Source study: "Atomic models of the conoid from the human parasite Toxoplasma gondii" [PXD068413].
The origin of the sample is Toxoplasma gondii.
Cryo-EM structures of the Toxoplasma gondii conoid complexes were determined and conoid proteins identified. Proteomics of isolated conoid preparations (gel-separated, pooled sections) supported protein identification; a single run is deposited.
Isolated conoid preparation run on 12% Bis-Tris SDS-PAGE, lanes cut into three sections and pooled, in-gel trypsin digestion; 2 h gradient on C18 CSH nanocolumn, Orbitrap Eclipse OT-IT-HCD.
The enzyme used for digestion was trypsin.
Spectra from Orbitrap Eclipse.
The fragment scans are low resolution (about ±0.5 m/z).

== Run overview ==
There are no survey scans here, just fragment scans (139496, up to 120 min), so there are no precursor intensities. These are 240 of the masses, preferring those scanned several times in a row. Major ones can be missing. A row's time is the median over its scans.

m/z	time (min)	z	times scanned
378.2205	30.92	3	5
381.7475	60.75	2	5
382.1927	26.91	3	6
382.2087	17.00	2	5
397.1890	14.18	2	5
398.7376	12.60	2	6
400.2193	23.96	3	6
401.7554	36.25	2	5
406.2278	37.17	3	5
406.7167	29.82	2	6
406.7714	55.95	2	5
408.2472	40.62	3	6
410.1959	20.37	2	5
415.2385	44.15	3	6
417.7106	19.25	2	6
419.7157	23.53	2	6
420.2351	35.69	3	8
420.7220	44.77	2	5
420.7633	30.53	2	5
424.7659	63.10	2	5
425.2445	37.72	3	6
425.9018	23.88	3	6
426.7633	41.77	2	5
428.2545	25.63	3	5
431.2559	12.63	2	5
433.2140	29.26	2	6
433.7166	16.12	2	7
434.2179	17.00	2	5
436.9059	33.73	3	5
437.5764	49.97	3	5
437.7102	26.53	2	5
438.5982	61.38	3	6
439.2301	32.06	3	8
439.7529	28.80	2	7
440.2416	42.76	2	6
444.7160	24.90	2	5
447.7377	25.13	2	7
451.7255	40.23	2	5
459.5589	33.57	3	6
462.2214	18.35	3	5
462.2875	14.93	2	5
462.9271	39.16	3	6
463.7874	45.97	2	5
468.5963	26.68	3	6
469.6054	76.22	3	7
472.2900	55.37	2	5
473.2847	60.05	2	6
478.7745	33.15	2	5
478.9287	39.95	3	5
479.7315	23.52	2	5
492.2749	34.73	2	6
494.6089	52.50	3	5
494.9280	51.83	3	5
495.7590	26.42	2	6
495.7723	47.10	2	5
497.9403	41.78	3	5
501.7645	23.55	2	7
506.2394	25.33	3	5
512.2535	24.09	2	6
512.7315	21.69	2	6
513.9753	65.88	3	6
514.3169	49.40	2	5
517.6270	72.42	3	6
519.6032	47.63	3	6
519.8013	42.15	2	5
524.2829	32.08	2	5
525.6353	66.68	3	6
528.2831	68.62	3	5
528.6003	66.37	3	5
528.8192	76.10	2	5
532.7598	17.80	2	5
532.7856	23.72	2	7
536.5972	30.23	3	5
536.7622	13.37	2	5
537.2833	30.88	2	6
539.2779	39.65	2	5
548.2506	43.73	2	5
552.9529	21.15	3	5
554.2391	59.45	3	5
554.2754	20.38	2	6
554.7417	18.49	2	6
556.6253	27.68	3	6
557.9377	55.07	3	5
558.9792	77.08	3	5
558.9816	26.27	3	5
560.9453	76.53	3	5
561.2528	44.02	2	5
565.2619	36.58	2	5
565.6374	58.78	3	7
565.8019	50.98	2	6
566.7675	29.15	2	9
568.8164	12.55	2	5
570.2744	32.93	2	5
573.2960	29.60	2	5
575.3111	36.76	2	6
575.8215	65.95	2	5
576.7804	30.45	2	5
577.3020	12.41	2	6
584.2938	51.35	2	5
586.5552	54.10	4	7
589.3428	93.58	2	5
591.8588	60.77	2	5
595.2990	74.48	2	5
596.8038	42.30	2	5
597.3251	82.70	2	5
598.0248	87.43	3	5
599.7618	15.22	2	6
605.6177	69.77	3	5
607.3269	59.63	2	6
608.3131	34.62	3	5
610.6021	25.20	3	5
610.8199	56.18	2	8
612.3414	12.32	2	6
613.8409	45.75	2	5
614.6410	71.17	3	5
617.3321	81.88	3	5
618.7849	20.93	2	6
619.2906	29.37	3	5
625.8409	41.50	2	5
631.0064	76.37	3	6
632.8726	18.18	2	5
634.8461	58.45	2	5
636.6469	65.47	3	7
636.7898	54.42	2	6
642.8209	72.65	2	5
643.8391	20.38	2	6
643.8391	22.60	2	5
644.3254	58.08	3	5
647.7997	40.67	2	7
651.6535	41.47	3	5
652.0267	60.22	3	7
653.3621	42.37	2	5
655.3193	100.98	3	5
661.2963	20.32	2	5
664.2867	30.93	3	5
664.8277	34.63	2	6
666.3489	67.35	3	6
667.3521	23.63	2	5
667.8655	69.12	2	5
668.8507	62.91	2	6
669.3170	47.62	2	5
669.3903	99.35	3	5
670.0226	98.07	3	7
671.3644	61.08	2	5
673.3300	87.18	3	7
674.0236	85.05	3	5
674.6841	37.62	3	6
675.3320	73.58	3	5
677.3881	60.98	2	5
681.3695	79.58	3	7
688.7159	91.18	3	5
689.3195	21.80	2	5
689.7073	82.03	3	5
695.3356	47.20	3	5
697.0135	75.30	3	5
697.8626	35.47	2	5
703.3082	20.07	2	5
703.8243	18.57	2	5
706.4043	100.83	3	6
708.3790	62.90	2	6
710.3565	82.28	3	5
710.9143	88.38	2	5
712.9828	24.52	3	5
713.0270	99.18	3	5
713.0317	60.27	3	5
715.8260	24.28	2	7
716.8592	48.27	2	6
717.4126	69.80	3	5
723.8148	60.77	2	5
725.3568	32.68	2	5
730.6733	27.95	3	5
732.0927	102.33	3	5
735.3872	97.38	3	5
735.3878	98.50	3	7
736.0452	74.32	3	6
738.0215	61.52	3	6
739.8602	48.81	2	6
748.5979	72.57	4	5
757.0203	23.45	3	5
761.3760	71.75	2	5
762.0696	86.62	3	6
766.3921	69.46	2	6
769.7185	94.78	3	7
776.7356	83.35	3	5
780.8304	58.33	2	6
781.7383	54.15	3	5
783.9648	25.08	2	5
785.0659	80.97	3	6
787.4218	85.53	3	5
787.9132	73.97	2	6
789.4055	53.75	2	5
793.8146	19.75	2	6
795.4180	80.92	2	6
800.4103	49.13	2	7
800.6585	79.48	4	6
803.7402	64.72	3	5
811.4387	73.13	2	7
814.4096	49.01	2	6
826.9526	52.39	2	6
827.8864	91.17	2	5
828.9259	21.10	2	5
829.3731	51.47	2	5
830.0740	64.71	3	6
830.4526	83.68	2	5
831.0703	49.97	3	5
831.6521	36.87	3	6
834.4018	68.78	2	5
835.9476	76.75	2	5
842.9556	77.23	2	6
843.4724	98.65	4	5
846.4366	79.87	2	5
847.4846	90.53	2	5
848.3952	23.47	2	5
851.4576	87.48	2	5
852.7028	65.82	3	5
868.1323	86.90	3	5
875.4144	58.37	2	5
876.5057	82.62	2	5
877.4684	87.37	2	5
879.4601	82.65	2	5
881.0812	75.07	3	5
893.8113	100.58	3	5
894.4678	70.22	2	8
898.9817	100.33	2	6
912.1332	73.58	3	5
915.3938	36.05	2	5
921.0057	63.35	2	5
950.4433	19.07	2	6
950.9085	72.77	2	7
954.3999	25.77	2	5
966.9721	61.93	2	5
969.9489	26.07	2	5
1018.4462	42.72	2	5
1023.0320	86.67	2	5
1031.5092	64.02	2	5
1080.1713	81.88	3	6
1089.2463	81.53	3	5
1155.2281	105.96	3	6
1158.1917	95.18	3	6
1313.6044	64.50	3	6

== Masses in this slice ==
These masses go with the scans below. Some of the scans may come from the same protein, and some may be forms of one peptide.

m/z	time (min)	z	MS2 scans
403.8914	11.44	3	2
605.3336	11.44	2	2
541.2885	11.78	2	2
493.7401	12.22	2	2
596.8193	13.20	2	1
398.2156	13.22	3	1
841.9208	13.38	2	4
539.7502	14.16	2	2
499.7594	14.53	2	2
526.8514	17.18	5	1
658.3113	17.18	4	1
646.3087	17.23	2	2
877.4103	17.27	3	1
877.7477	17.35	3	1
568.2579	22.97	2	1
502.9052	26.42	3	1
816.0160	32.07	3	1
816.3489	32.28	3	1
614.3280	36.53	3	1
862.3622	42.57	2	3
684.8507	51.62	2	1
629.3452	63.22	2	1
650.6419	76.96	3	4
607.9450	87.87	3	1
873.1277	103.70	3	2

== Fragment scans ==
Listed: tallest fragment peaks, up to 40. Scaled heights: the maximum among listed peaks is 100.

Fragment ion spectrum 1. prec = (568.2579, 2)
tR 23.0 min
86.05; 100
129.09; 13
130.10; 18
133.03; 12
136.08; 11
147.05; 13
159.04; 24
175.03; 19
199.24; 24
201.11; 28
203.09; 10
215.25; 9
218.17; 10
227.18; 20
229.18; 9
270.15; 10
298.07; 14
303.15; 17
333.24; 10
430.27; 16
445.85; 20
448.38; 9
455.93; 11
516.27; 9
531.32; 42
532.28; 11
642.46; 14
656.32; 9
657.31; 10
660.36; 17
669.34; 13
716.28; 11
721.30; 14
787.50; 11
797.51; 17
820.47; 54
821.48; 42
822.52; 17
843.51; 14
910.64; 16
Marked peaks:
147.05: y1 +K
218.17: y2 +A
333.24: y3 +D
430.27: y4 +P
721.30: y7 +GSM[Oxidation]
229.18: b2 +VE
129.09: y1-H2O
130.10: y1-NH3
201.11: a2 or y2-NH3
159.04: imm(W)
Suggested sequence: VEWGSM[Oxidation]PDAK
Confidence in the match: firm

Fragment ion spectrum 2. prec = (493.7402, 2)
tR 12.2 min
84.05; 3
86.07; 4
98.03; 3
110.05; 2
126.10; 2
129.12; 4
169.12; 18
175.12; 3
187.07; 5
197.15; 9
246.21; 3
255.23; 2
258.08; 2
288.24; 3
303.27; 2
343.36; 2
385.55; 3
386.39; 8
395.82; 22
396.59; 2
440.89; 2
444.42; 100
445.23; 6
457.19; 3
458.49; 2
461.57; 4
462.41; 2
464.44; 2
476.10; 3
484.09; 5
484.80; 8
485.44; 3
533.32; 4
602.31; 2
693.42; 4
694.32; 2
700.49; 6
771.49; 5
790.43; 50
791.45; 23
Marked peaks:
175.12: y1 +R
533.32: y5
693.42: y6 +C[Carbamidomethyl]
790.43: y7 +P
395.82: y7^2+
444.42: y8^2+ +P
197.15: b2 +VP
255.23: y2-NH3
169.12: a2
484.80: prec-H2O^2+
694.32: y6 iso1
791.45: y7 iso1
Suggested sequence: VPPC[Carbamidomethyl]SSSPR
Confidence in the match: firm

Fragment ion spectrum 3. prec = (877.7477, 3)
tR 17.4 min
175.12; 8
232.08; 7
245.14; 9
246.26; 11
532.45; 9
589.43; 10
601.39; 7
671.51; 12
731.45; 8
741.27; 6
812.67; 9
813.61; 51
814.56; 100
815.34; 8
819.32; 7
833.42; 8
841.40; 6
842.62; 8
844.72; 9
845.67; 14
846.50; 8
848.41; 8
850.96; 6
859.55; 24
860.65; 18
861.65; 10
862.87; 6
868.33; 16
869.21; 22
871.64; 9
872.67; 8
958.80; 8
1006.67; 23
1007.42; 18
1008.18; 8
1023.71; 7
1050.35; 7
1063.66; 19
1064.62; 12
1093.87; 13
Marked peaks:
175.12: y1 +R
246.26: y2 +A
741.27: y6
1063.66: y9 +PPK
1006.67: y18^2+
671.51: y18^3+
1050.35: y19^2+ +S
1093.87: y20^2+ +S
245.14: b2 +M[Oxidation]P
813.61: b8
601.39: b6-H2O
532.45: b5 or y9^2+
871.64: prec-H2O^3+
1064.62: y9 iso1
Suggested sequence: M[Oxidation]PSLSSPPTEHSTAQPPKHENDAR at M+1
Confidence in the match: good

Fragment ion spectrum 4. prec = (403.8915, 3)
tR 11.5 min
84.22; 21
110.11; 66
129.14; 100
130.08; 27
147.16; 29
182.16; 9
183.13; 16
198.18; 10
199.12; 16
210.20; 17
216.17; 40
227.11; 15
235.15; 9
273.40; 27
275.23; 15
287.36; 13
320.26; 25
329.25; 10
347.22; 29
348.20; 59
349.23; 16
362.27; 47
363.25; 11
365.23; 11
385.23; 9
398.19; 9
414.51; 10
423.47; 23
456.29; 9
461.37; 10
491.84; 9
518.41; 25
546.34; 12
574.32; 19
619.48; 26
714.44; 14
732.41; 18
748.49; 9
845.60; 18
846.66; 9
Marked peaks:
147.16: y1 +K
275.23: y2 +K
362.27: y3 +S
461.37: y4 +V
518.41: y5 +G
619.48: y6 +T
748.49: y7 +E
845.60: y8 +P
423.47: y8^2+
491.84: y9^2+ +H
365.23: b3 +QVH
183.13: b3^2+
129.14: y1-H2O
210.20: b2-H2O
348.20: b3-NH3
287.36: b5-H2O^2+
732.41: b7-NH3
398.19: prec-H2O^3+
110.11: imm(H)
363.25: y3 iso1
846.66: y8 iso1
Suggested sequence: QVHPETGVSKK
Confidence in the match: firm

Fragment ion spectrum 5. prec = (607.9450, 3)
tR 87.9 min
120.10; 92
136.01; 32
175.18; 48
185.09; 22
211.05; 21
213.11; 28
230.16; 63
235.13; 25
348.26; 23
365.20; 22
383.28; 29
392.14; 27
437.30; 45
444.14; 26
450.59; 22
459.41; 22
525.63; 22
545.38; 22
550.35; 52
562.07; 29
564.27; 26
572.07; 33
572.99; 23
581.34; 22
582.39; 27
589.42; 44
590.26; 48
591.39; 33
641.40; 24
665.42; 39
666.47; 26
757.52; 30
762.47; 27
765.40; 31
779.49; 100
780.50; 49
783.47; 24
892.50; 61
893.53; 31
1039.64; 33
Marked peaks:
175.18: y1 +R
437.30: y3 +FD
550.35: y4 +I
665.42: y5 +D
779.49: y6 +N
892.50: y7 +I
1039.64: y8 +F
235.13: b2 +SM[Oxidation]
582.39: b5 +SIM[Oxidation]
783.47: b7 +NS
392.14: b7^2+
762.47: y6-NH3
765.40: b7-H2O
383.28: b7-H2O^2+
564.27: b5-H2O or y9^2+
120.10: imm(F)
780.50: y6 iso1
893.53: y7 iso1
Suggested sequence: SM[Oxidation]SIM[Oxidation]NSFINDIFDR
Confidence in the match: firm

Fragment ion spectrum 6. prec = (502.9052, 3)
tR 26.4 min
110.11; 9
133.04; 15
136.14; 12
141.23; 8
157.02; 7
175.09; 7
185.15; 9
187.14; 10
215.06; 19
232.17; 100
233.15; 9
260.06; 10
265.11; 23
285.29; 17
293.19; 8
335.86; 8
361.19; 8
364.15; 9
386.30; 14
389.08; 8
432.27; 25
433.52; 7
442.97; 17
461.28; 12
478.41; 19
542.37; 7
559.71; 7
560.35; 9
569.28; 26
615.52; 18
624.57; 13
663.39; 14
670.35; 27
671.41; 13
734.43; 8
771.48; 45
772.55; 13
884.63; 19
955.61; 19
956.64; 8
Marked peaks:
175.09: y1 +R
232.17: y2 +G
361.19: y3 +E
432.27: y4 +A
569.28: y5 +H
285.29: y5^2+
670.35: y6 +T
335.86: y6^2+
771.48: y7 +T
386.30: y7^2+
884.63: y8 +L
442.97: y8^2+
955.61: y9 +A
478.41: y9^2+
559.71: y10^2+ +Y
624.57: y11^2+ +E
260.06: b2 +C[Carbamidomethyl]V
389.08: b3 +E
215.06: y2-NH3
615.52: y11-H2O^2+
133.04: a1
110.11: imm(H)
136.14: imm(Y)
671.41: y6 iso1
772.55: y7 iso1
956.64: y9 iso1
Suggested sequence: C[Carbamidomethyl]VEYALTTHAEGR
Confidence in the match: firm

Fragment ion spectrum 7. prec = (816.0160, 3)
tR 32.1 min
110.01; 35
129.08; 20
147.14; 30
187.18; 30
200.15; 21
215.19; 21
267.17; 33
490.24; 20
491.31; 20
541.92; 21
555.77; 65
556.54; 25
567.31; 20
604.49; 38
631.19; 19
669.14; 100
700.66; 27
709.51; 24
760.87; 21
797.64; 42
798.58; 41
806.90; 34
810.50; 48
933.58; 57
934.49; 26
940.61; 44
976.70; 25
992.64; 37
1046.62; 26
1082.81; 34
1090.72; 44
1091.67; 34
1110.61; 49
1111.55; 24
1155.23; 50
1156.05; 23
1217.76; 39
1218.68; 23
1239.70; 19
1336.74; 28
Marked peaks:
147.14: y1 +K
797.64: y7
1239.70: y11
1336.74: y12 +P
669.14: y12^2+
1090.72: y19^2+
1155.23: y20^2+ +E
267.17: b2 +HE
1110.61: b9
555.77: b9^2+
604.49: b10^2+ +P
760.87: b13^2+ +PTD
567.31: b5 or y5
940.61: y16^2+ or b16^2+
810.50: prec-H2O^3+
110.01: imm(H)
1111.55: b9 iso1
Suggested sequence: HENDAREEEPPTDEDDFSSVK
Confidence in the match: firm

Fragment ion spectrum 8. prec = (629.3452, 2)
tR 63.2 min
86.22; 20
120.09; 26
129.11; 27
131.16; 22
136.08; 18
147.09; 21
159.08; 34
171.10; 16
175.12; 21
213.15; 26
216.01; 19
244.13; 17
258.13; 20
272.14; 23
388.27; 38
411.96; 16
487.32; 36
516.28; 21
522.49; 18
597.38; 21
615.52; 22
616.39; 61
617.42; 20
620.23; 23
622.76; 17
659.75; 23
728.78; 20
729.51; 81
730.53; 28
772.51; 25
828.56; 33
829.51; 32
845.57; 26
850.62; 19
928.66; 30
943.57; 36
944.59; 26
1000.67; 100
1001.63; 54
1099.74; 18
Marked peaks:
175.12: y1 +R
388.27: y4 +GVG
487.32: y5 +V
616.39: y6 +E
729.51: y7 +L
828.56: y8 +V
943.57: y9 +D
1000.67: y10 +G
1099.74: y11 +V
159.08: b2 +SA
258.13: b3 +V
131.16: a2
620.23: prec-H2O^2+
86.22: imm(L/I)
617.42: y6 iso1
730.53: y7 iso1
944.59: y9 iso1
1001.63: y10 iso1
Suggested sequence: SAVGDVLEVGVGR
Confidence in the match: firm

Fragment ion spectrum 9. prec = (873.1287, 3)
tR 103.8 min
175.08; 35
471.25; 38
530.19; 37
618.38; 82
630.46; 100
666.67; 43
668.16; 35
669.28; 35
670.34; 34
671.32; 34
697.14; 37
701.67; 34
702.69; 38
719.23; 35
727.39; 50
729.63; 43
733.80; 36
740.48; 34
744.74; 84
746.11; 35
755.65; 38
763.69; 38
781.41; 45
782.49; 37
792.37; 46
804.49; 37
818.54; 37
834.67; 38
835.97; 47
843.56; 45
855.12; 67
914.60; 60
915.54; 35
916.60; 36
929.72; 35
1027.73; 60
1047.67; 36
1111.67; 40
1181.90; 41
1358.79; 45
Marked peaks:
175.08: y1 +R
630.46: y6
843.56: y8 +VN
914.60: y9 +A
1027.73: y10 +L
1358.79: y13 +ALM[Oxidation]
729.63: y14^2+ +V
1047.67: b12
915.54: y9 iso1
Suggested sequence: SGTSM[Oxidation]AAPALSGIVALM[Oxidation]LAVNPGLSTR
Confidence in the match: good

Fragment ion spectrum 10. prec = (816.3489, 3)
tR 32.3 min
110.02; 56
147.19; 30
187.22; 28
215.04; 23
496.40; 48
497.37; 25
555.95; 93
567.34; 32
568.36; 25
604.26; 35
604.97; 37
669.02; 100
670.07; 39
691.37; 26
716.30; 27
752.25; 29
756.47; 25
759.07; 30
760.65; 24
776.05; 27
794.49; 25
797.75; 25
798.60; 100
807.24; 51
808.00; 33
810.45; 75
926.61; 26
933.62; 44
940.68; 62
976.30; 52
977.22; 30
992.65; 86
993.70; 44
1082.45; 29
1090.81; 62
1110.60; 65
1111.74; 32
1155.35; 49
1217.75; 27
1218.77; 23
Marked peaks:
147.19: y1 +K
926.61: y8
669.02: y12^2+
976.30: y17^2+
1090.81: y19^2+ +ND
1155.35: y20^2+ +E
496.40: b4
1110.60: b9
555.95: b9^2+
604.26: b10^2+ +P
567.34: y5 or b5
797.75: y14^2+ or y7
940.68: y16^2+ or b16^2+
1082.45: a9 or y19-NH3^2+
810.45: prec-H2O^3+
110.02: imm(H)
1111.74: b9 iso1
Suggested sequence: HENDAREEEPPTDEDDFSSVK at M+1
Confidence in the match: firm

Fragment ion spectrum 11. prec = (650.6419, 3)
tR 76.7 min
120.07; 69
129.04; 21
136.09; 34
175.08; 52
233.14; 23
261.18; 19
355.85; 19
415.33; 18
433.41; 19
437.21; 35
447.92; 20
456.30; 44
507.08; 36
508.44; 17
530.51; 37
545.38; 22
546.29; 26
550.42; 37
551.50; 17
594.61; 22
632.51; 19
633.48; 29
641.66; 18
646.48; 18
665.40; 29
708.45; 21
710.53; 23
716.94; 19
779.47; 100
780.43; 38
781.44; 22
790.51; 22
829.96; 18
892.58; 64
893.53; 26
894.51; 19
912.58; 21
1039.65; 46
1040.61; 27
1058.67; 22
Against scan 5, the neutral mass is about 128.09 Da heavier. The peaks in common include scan 5's y1, y3, y4, y5, y6, y7 and y8. Shifted by that mass, divided by the ion's charge: that scan's b5 to 710.53 (b6 here), b7^2+ to 456.30 (b8^2+ here).
Marked peaks:
175.08: y1 +R
437.21: y3 +FD
550.42: y4 +I
665.40: y5 +D
779.47: y6 +N
892.58: y7 +I
1039.65: y8 +F
710.53: b6
355.85: b6^2+
456.30: b8^2+ +NS
1058.67: b9 +F
545.38: b5-H2O
546.29: b5-NH3
120.07: imm(F)
551.50: y4 iso1
780.43: y6 iso1
1040.61: y8 iso1
Suggested sequence: KSM[Oxidation]SIM[Oxidation]NSFINDIFDR
Confidence in the match: firm

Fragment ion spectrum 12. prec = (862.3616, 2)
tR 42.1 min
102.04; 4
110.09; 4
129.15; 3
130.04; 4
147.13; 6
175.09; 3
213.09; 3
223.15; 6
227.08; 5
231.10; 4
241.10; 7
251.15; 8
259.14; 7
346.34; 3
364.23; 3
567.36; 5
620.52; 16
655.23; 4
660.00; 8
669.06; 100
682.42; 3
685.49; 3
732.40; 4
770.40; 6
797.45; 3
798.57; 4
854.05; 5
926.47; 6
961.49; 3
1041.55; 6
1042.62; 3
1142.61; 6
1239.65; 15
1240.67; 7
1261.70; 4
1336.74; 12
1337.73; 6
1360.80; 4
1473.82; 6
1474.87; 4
Against scan 7, this peptide measures about 722.32 Da lighter. Recurring here: that scan's y1, y7, y11, y12 and y12^2+.
Marked peaks:
147.13: y1 +K
567.36: y5
682.42: y6 +D
797.45: y7 +D
926.47: y8 +E
1041.55: y9 +D
1142.61: y10 +T
1239.65: y11 +P
620.52: y11^2+
1336.74: y12 +P
669.06: y12^2+
259.14: b2 +EE
129.15: y1-H2O
660.00: y12-H2O^2+
241.10: b2-H2O
102.04: a1
231.10: a2
770.40: a7
1042.62: y9 iso1
1240.67: y11 iso1
1337.73: y12 iso1
Suggested sequence: EEEPPTDEDDFSSVK
Confidence in the match: firm

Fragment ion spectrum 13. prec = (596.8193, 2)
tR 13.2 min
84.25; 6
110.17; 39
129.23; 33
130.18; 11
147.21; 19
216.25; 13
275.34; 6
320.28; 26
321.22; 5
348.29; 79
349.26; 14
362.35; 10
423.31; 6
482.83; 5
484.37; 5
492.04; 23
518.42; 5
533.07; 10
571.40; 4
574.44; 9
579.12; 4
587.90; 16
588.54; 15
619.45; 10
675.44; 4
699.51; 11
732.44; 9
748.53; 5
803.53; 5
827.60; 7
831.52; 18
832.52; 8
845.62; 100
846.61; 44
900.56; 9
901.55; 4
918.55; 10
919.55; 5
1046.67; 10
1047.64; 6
Relative to scan 4, this peptide measures about 17.03 Da lighter. Shared peaks include scan 4's y2, y3, y5, y6, y7, y8, y8^2+ and y9^2+. Shifted by that mass: scan 4's b3 to 348.29.
Marked peaks:
147.21: y1 +K
275.34: y2 +K
362.35: y3 +S
518.42: y5 +GV
619.45: y6 +T
748.53: y7 +E
845.62: y8 +P
423.31: y8^2+
492.04: y9^2+ +H
348.29: b3 +[Gln->pyro-Glu]-QVH
574.44: b5 +PE
675.44: b6 +T
732.44: b7 +G
831.52: b8 +V
918.55: b9 +S
1046.67: b10 +K
129.23: y1-H2O
827.60: y8-H2O
482.83: y9-H2O^2+
900.56: b9-H2O
84.25: a1
320.28: a3
803.53: a8
587.90: prec-H2O^2+
110.17: imm(H)
832.52: b8 iso1
846.61: y8 iso1
919.55: b9 iso1
1047.64: b10 iso1
Suggested sequence: [Gln->pyro-Glu]-QVHPETGVSKK
Confidence in the match: firm

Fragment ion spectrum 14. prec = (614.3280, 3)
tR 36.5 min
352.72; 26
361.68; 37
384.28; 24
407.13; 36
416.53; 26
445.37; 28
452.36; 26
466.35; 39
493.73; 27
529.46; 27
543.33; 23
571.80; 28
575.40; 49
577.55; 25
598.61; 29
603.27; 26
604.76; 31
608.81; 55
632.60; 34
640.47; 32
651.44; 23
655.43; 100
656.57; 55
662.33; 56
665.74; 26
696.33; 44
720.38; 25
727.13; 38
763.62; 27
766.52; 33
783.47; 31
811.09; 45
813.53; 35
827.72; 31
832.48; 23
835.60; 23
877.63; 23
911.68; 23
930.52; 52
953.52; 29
Marked peaks:
445.37: y4
655.43: y6 +PL
783.47: y7 +Q
911.68: y8 +Q
416.53: b7^2+
930.52: b8 +V
656.57: y6 iso1
Suggested sequence: EGLRQC[Carbamidomethyl]SVQQPLLQGK
Confidence in the match: good

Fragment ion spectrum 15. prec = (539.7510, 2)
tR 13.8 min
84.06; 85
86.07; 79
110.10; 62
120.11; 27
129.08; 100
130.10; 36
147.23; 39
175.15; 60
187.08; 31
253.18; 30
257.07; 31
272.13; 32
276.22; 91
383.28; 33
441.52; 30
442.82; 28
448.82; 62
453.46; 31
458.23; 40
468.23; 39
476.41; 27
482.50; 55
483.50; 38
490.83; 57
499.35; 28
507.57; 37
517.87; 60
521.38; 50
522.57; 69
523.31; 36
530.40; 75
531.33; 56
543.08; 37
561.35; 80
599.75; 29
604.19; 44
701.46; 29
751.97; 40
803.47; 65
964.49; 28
Marked peaks:
175.15: y1 +R
276.22: y2 +T
561.35: y5 +LGD
803.47: y8 +GNA
129.08: b2 +AG
86.07: imm(L/I)
Suggested sequence: AGM[Oxidation]GNALGDTR
Confidence in the match: firm

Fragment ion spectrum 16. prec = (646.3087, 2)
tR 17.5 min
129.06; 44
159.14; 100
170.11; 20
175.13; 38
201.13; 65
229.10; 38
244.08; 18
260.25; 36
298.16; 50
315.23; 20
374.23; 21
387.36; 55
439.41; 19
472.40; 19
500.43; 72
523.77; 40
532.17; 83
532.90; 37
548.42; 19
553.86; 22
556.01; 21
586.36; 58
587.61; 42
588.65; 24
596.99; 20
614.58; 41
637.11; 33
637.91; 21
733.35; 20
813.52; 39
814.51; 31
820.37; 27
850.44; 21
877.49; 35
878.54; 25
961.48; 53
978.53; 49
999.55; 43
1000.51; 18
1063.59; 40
Compared with scan 1, the neutral mass is about 156.10 Da heavier. The peaks in common include that scan's b2. Moved by the same mass: that scan's y2 to 374.23 (y3 here), y4 to 586.36 (y5 here), y7 to 877.49 (y8 here).
Marked peaks:
175.13: y1 +R
374.23: y3 +AK
586.36: y5 +PD
733.35: y6 +M[Oxidation]
820.37: y7 +S
877.49: y8 +G
439.41: y8^2+
1063.59: y9 +W
596.99: y10^2+ +E
229.10: b2 +VE
201.13: a2
387.36: a3
472.40: b4 or y4-NH3
637.11: prec-H2O^2+
159.14: imm(W)
878.54: y8 iso1
Suggested sequence: VEWGSM[Oxidation]PDAKR
Confidence in the match: firm

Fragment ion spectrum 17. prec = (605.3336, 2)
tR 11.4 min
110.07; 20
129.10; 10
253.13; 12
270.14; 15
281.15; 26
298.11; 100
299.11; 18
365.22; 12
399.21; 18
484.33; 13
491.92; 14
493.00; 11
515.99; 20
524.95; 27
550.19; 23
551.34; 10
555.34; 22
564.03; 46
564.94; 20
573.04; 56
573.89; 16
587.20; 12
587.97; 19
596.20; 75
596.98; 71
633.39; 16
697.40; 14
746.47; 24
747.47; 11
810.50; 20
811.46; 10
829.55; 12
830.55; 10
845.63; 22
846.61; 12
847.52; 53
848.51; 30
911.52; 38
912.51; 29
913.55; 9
The same neutral mass as scan 4, in a different charge state and at about the same time. The peaks in common include that scan's b3, y8 and y9^2+.
Marked peaks:
845.63: y8
491.92: y9^2+ +H
365.22: b3 +QVH
129.10: y1-H2O
596.20: prec-H2O^2+
110.07: imm(H)
846.61: y8 iso1
Suggested sequence: QVHPETGVSKK
Confidence in the match: good

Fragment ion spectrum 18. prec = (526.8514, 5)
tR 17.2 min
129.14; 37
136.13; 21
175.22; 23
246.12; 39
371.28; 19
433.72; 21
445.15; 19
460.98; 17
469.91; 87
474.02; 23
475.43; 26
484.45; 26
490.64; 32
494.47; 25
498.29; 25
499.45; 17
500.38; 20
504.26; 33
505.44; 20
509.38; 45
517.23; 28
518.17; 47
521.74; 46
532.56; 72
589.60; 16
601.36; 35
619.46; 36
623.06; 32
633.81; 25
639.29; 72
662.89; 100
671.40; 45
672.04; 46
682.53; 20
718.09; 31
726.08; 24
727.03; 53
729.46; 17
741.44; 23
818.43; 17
Marked peaks:
175.22: y1 +R
246.12: y2 +A
475.43: y4 +ND
741.44: y6 +HE
371.28: y6^2+
682.53: y12^2+
726.08: y13^2+ +S
639.29: y17^3+
619.46: b6
532.56: b5 or y9^2+
Suggested sequence: M[Oxidation]PSLSSPPTEHSTAQPPKHENDAR
Confidence in the match: good

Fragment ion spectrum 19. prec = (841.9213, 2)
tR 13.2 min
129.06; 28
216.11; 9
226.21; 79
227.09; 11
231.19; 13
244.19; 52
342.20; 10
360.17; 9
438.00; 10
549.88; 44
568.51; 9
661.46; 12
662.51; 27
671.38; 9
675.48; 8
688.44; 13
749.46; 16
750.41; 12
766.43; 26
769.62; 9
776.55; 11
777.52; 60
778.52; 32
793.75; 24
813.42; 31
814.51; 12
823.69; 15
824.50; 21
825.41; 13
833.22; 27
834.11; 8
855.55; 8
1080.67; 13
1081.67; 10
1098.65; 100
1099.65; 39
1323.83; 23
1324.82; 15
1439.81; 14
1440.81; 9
Marked peaks:
244.19: y2 +PK
661.46: y6
776.55: y7 +D
1098.65: y10 +PPQ
549.88: y10^2+
1323.83: y12 +PK
662.51: y12^2+
360.17: b4
1439.81: b14
226.21: y2-H2O
1080.67: y10-H2O
342.20: b4-H2O
568.51: b6-NH3
833.22: prec-H2O^2+
1081.67: y10-H2O iso1
1099.65: y10 iso1
1324.82: y12 iso1
1440.81: b14 iso1
Suggested sequence: SGSQPKPPQDNTTTPK
Confidence in the match: good

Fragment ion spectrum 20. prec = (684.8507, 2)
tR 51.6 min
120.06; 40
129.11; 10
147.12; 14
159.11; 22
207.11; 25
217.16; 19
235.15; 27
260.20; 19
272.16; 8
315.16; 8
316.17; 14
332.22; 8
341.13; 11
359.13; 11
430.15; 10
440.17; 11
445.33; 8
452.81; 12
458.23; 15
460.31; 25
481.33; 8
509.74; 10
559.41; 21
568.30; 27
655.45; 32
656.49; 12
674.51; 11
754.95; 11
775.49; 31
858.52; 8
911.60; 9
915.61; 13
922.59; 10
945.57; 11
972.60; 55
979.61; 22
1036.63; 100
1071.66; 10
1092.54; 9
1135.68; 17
Relative to scan 14, the neutral mass is about 472.28 Da lighter. Shared peaks include scan 14's y4, y6 and y8. Moved by the same mass: that scan's b8 to 458.23 (b4 here).
Marked peaks:
147.12: y1 +K
332.22: y3 +QG
445.33: y4 +L
655.45: y6 +PL
911.60: y8 +QQ
272.16: b2 +[Gln->pyro-Glu]-QC[Carbamidomethyl]
359.13: b3 +S
458.23: b4 +V
129.11: y1-H2O
315.16: y3-NH3
341.13: b3-H2O
440.17: b4-H2O
568.30: b5-H2O
430.15: a4
656.49: y6 iso1
Suggested sequence: [Gln->pyro-Glu]-QC[Carbamidomethyl]SVQQPLLQGK
Confidence in the match: firm

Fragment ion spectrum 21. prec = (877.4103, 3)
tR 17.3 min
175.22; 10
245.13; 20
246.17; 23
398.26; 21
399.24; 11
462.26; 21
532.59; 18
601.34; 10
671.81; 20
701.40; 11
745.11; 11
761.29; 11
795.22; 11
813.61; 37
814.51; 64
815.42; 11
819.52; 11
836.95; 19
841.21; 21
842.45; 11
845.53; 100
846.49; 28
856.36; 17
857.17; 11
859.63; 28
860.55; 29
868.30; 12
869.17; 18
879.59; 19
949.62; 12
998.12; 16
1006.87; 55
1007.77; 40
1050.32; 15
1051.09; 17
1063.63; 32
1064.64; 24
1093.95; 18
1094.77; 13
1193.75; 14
Marked peaks:
175.22: y1 +R
246.17: y2 +A
1063.63: y9
1006.87: y18^2+
1050.32: y19^2+ +S
1093.95: y20^2+ +S
245.13: b2 +M[Oxidation]P
813.61: b8
819.52: b23^3+
601.34: b6-H2O
532.59: y9^2+ or b5
1064.64: y9 iso1
Suggested sequence: M[Oxidation]PSLSSPPTEHSTAQPPKHENDAR
Confidence in the match: good

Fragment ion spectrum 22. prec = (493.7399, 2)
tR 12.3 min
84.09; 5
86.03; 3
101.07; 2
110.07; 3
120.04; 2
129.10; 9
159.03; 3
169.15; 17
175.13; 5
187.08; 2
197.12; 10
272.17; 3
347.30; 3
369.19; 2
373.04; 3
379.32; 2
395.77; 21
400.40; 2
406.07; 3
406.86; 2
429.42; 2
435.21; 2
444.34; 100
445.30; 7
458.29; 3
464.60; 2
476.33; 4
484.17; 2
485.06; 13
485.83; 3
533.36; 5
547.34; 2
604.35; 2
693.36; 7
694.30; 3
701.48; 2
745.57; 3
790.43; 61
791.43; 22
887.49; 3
The same precursor as scan 2 and at about the same time. The peaks in common include that scan's b2, y1, y5, y6, y7, y7^2+ and y8^2+.
Marked peaks:
175.13: y1 +R
272.17: y2 +P
533.36: y5 +SSS
693.36: y6 +C[Carbamidomethyl]
347.30: y6^2+
790.43: y7 +P
395.77: y7^2+
887.49: y8 +P
444.34: y8^2+
197.12: b2 +VP
169.15: a2
485.06: prec-H2O^2+
694.30: y6 iso1
791.43: y7 iso1
Suggested sequence: VPPC[Carbamidomethyl]SSSPR
Confidence in the match: firm

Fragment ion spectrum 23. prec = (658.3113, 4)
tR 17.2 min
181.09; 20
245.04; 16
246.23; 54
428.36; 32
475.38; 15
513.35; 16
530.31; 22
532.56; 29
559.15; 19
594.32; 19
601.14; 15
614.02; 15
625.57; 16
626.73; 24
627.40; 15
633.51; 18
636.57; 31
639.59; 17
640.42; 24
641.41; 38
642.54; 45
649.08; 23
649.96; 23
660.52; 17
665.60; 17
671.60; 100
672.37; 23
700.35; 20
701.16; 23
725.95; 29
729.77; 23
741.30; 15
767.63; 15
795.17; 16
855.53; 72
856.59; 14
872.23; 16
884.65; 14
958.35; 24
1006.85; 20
The same neutral mass as scan 18, in a different charge state and at about the same time. Recurring here: that scan's y2, y4, y6 and y13^2+.
Marked peaks:
246.23: y2 +AR
181.09: y3^2+ +D
475.38: y4 +N
741.30: y6 +HE
725.95: y13^2+
530.31: y14^3+ +H
958.35: y17^2+ +PTE
1006.85: y18^2+ +P
671.60: y18^3+
245.04: b2 +M[Oxidation]P
Suggested sequence: M[Oxidation]PSLSSPPTEHSTAQPPKHENDAR
Confidence in the match: good

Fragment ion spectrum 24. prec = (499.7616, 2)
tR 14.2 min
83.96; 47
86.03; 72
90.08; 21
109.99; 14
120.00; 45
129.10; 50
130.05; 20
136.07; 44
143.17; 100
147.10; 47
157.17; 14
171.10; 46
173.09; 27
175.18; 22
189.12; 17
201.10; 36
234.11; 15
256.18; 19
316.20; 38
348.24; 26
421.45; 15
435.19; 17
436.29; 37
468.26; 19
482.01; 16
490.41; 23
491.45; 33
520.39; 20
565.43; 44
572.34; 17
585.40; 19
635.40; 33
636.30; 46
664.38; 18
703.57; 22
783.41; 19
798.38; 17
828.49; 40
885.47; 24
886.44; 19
Marked peaks:
90.08: y1 +A
147.10: y2 +G
234.11: y3 +S
436.29: y5 +TT
828.49: y8 +TKY
171.10: b2 +AV
664.38: b6
129.10: y2-H2O
143.17: a2
136.07: imm(Y)
Suggested sequence: AVTKYTTSGA
Confidence in the match: firm

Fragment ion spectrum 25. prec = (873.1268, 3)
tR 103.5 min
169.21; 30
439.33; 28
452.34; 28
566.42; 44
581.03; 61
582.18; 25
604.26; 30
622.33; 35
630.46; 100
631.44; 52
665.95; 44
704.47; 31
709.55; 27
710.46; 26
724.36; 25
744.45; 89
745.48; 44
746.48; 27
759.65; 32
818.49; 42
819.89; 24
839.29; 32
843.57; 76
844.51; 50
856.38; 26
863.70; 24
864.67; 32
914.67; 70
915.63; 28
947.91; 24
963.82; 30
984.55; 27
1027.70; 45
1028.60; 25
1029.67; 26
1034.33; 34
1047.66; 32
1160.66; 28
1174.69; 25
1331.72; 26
Same precursor as scan 9 and at about the same time. The peaks in common include scan 9's b12, y6, y8 and y10.
Marked peaks:
630.46: y6
744.45: y7 +N
843.57: y8 +V
1027.70: y10 +LA
1174.69: y11 +M[Oxidation]
1034.33: y21^2+
622.33: b7
1047.66: b12
1160.66: b13 +I
581.03: b13^2+
665.95: b15^2+ +VA
604.26: b7-H2O
452.34: b10^2+ or a5
914.67: y9 or y18^2+
631.44: y6 iso1
745.48: y7 iso1
844.51: y8 iso1
1028.60: y10 iso1
Suggested sequence: SGTSM[Oxidation]AAPALSGIVALM[Oxidation]LAVNPGLSTR
Confidence in the match: good

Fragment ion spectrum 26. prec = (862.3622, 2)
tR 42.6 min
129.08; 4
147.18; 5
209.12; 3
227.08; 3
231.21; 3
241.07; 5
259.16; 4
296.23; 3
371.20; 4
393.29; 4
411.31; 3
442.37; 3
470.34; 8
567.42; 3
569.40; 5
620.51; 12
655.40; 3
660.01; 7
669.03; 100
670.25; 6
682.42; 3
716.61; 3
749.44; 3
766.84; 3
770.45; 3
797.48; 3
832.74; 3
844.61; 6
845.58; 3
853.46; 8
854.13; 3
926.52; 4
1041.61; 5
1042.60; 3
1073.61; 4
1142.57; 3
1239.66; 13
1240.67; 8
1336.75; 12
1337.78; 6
Same precursor as scan 12 and at about the same time. The peaks in common include that scan's y7, y8, y9, y10, y11, y11^2+, y12 and y12^2+.
Marked peaks:
147.18: y1 +K
567.42: y5
682.42: y6 +D
797.48: y7 +D
926.52: y8 +E
1041.61: y9 +D
1142.57: y10 +T
1239.66: y11 +P
620.51: y11^2+
1336.75: y12 +P
669.03: y12^2+
259.16: b2 +EE
241.07: b2-H2O
371.20: b3-NH3
231.21: a2
655.40: a6
770.45: a7
853.46: prec-H2O^2+
1240.67: y11 iso1
1337.78: y12 iso1
Suggested sequence: EEEPPTDEDDFSSVK
Confidence in the match: firm

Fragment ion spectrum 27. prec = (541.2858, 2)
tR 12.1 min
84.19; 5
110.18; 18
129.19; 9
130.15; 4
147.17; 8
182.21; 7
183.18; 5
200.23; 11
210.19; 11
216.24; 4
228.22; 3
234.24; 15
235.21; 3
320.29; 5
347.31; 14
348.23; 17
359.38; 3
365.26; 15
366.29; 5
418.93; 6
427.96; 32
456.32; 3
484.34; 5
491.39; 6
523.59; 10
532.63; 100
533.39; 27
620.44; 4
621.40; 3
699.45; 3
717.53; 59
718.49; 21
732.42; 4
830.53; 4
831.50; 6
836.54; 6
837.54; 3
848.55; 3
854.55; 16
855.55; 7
Compared with scan 17, this peptide measures about 128.10 Da lighter. Shared peaks include scan 17's b3. Shifted by that mass, divided by the ion's charge: that scan's y8 to 717.53 (y7 here), y9^2+ to 427.96 (y8^2+ here).
Marked peaks:
147.17: y1 +K
234.24: y2 +S
491.39: y5 +TGV
620.44: y6 +E
717.53: y7 +P
359.38: y7^2+
854.55: y8 +H
427.96: y8^2+
228.22: b2 +QV
365.26: b3 +H
848.55: b8
129.19: y1-H2O
216.24: y2-H2O
699.45: y7-H2O
836.54: y8-H2O
210.19: b2-H2O
347.31: b3-H2O
348.23: b3-NH3
732.42: b7-NH3
830.53: b8-H2O
831.50: b8-NH3
200.23: a2
532.63: prec-H2O^2+
110.18: imm(H)
366.29: b3 iso1
718.49: y7 iso1
855.55: y8 iso1
Suggested sequence: QVHPETGVSK
Confidence in the match: firm

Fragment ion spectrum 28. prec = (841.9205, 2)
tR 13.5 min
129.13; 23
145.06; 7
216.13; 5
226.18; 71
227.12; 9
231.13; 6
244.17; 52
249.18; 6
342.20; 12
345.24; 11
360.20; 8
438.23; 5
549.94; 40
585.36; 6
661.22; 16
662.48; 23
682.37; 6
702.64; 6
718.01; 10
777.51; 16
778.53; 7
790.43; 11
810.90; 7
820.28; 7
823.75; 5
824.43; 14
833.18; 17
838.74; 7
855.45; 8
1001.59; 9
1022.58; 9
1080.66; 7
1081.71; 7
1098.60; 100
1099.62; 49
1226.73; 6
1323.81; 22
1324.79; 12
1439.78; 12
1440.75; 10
The same precursor as scan 19 and at about the same time. Shared peaks include scan 19's b4, b14, y2, y10, y10^2+, y12 and y12^2+.
Marked peaks:
244.17: y2 +PK
345.24: y3 +T
1001.59: y9
1098.60: y10 +P
549.94: y10^2+
1226.73: y11 +K
1323.81: y12 +P
662.48: y12^2+
145.06: b2 +SG
360.20: b4 +SQ
585.36: b6 +PK
682.37: b7 +P
1022.58: b10 +PQD
1439.78: b14
129.13: y1-H2O
226.18: y2-H2O
1080.66: y10-H2O
342.20: b4-H2O
833.18: prec-H2O^2+
1099.62: y10 iso1
1324.79: y12 iso1
1440.75: b14 iso1
Suggested sequence: SGSQPKPPQDNTTTPK
Confidence in the match: firm

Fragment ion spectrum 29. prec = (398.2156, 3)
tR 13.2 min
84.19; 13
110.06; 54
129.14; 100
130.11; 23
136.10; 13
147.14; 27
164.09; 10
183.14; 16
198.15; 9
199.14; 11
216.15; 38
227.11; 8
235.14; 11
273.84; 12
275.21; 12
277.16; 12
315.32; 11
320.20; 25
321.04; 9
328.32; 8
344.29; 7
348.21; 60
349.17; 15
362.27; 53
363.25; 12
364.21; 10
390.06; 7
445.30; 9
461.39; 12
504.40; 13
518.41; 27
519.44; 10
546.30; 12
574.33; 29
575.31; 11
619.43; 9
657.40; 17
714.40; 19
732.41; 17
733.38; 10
The same neutral mass as scan 13, in a different charge state and at about the same time. Recurring here: that scan's b3, b5, b7, y1, y2, y3, y5 and y6.
Marked peaks:
147.14: y1 +K
275.21: y2 +K
362.27: y3 +S
461.39: y4 +V
518.41: y5 +G
619.43: y6 +T
328.32: y9^3+ +HPE
348.21: b3 +[Gln->pyro-Glu]-QVH
445.30: b4 +P
574.33: b5 +E
732.41: b7 +TG
129.14: y1-H2O
344.29: y3-H2O
714.40: b7-H2O
84.19: a1
183.14: a2
320.20: a3
110.06: imm(H)
363.25: y3 iso1
519.44: y5 iso1
575.31: b5 iso1
733.38: b7 iso1
Suggested sequence: [Gln->pyro-Glu]-QVHPETGVSKK
Confidence in the match: firm

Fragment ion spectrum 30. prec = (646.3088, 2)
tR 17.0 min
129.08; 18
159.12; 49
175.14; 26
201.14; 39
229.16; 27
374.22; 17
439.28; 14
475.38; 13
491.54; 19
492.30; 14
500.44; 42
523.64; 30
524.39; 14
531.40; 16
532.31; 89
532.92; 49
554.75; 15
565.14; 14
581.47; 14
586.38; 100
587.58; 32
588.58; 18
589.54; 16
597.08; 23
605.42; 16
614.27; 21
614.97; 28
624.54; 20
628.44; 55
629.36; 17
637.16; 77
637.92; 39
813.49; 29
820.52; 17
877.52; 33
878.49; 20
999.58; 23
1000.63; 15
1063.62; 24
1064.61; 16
Same precursor as scan 16 and at about the same time. Shared peaks include scan 16's y1, y3, y5, y7, y8, y8^2+, y9 and y10^2+.
Marked peaks:
175.14: y1 +R
374.22: y3 +AK
586.38: y5 +PD
820.52: y7 +SM[Oxidation]
877.52: y8 +G
439.28: y8^2+
1063.62: y9 +W
532.31: y9^2+
597.08: y10^2+ +E
229.16: b2 +VE
201.14: a2
637.16: prec-H2O^2+
159.12: imm(W)
878.49: y8 iso1
1064.61: y9 iso1
Suggested sequence: VEWGSM[Oxidation]PDAKR
Confidence in the match: good

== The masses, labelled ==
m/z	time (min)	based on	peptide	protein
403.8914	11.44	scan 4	QVHPETGVSKK	Histone H2B (A0A125YMF5)
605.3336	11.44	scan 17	QVHPETGVSKK	Histone H2B (A0A125YMF5)
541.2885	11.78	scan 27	QVHPETGVSK	Histone H2B (A0A125YMF5)
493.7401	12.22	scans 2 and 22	VPPC[Carbamidomethyl]SSSPR	SUB1
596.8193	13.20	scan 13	[Gln->pyro-Glu]-QVHPETGVSKK	Histone H2B (A0A125YMF5)
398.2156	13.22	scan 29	[Gln->pyro-Glu]-QVHPETGVSKK	Histone H2B (A0A125YMF5)
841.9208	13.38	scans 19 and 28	SGSQPKPPQDNTTTPK	SUB1
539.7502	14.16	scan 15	AGM[Oxidation]GNALGDTR	Methyltransferase domain-containing protein (S8ENN8)
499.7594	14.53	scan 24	AVTKYTTSGA	Histone H2B (A0A125YMF5)
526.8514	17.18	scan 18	M[Oxidation]PSLSSPPTEHSTAQPPKHENDAR	SUB1
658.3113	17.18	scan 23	M[Oxidation]PSLSSPPTEHSTAQPPKHENDAR	SUB1
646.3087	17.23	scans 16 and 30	VEWGSM[Oxidation]PDAKR	SUB1
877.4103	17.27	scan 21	M[Oxidation]PSLSSPPTEHSTAQPPKHENDAR	SUB1
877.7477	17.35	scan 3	M[Oxidation]PSLSSPPTEHSTAQPPKHENDAR at M+1	SUB1
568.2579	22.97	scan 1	VEWGSM[Oxidation]PDAK	SUB1
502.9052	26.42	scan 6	C[Carbamidomethyl]VEYALTTHAEGR	SUB1
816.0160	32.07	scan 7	HENDAREEEPPTDEDDFSSVK	SUB1
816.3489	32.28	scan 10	HENDAREEEPPTDEDDFSSVK at M+1	SUB1
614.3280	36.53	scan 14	EGLRQC[Carbamidomethyl]SVQQPLLQGK	SUB1
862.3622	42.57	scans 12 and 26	EEEPPTDEDDFSSVK	SUB1
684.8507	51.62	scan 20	[Gln->pyro-Glu]-QC[Carbamidomethyl]SVQQPLLQGK	SUB1
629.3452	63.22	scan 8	SAVGDVLEVGVGR	Methyltransferase domain-containing protein (S8ENN8)
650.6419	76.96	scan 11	KSM[Oxidation]SIM[Oxidation]NSFINDIFDR	Histone H2B (A0A125YMF5)
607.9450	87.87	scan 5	SM[Oxidation]SIM[Oxidation]NSFINDIFDR	Histone H2B (A0A125YMF5)
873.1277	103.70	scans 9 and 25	SGTSM[Oxidation]AAPALSGIVALM[Oxidation]LAVNPGLSTR	SUB1

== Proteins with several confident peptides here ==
- Scans 1, 2, 3, 6, 7, 9, 10, 12, 14, 16, 18, 19, 20, 21, 22, 23, 25, 26, 28 and 30: 11 peptides of subtilisin (SUB1, Q95UQ2). These scans cover residues 487-513, 517-556 and 697-760 of its 795 residues.
- Scans 4, 5, 11, 13, 17, 24, 27 and 29: 5 peptides of Histone H2B (TGME49_209910, A0A125YMF5). These scans cover residues 44-69 and 114-123 of its 123 residues.
- Scans 8 and 15: 2 peptides of Methyltransferase domain-containing protein (TGME49_247590, S8ENN8). These scans cover residues 494-506 and 647-657 of its 883 residues.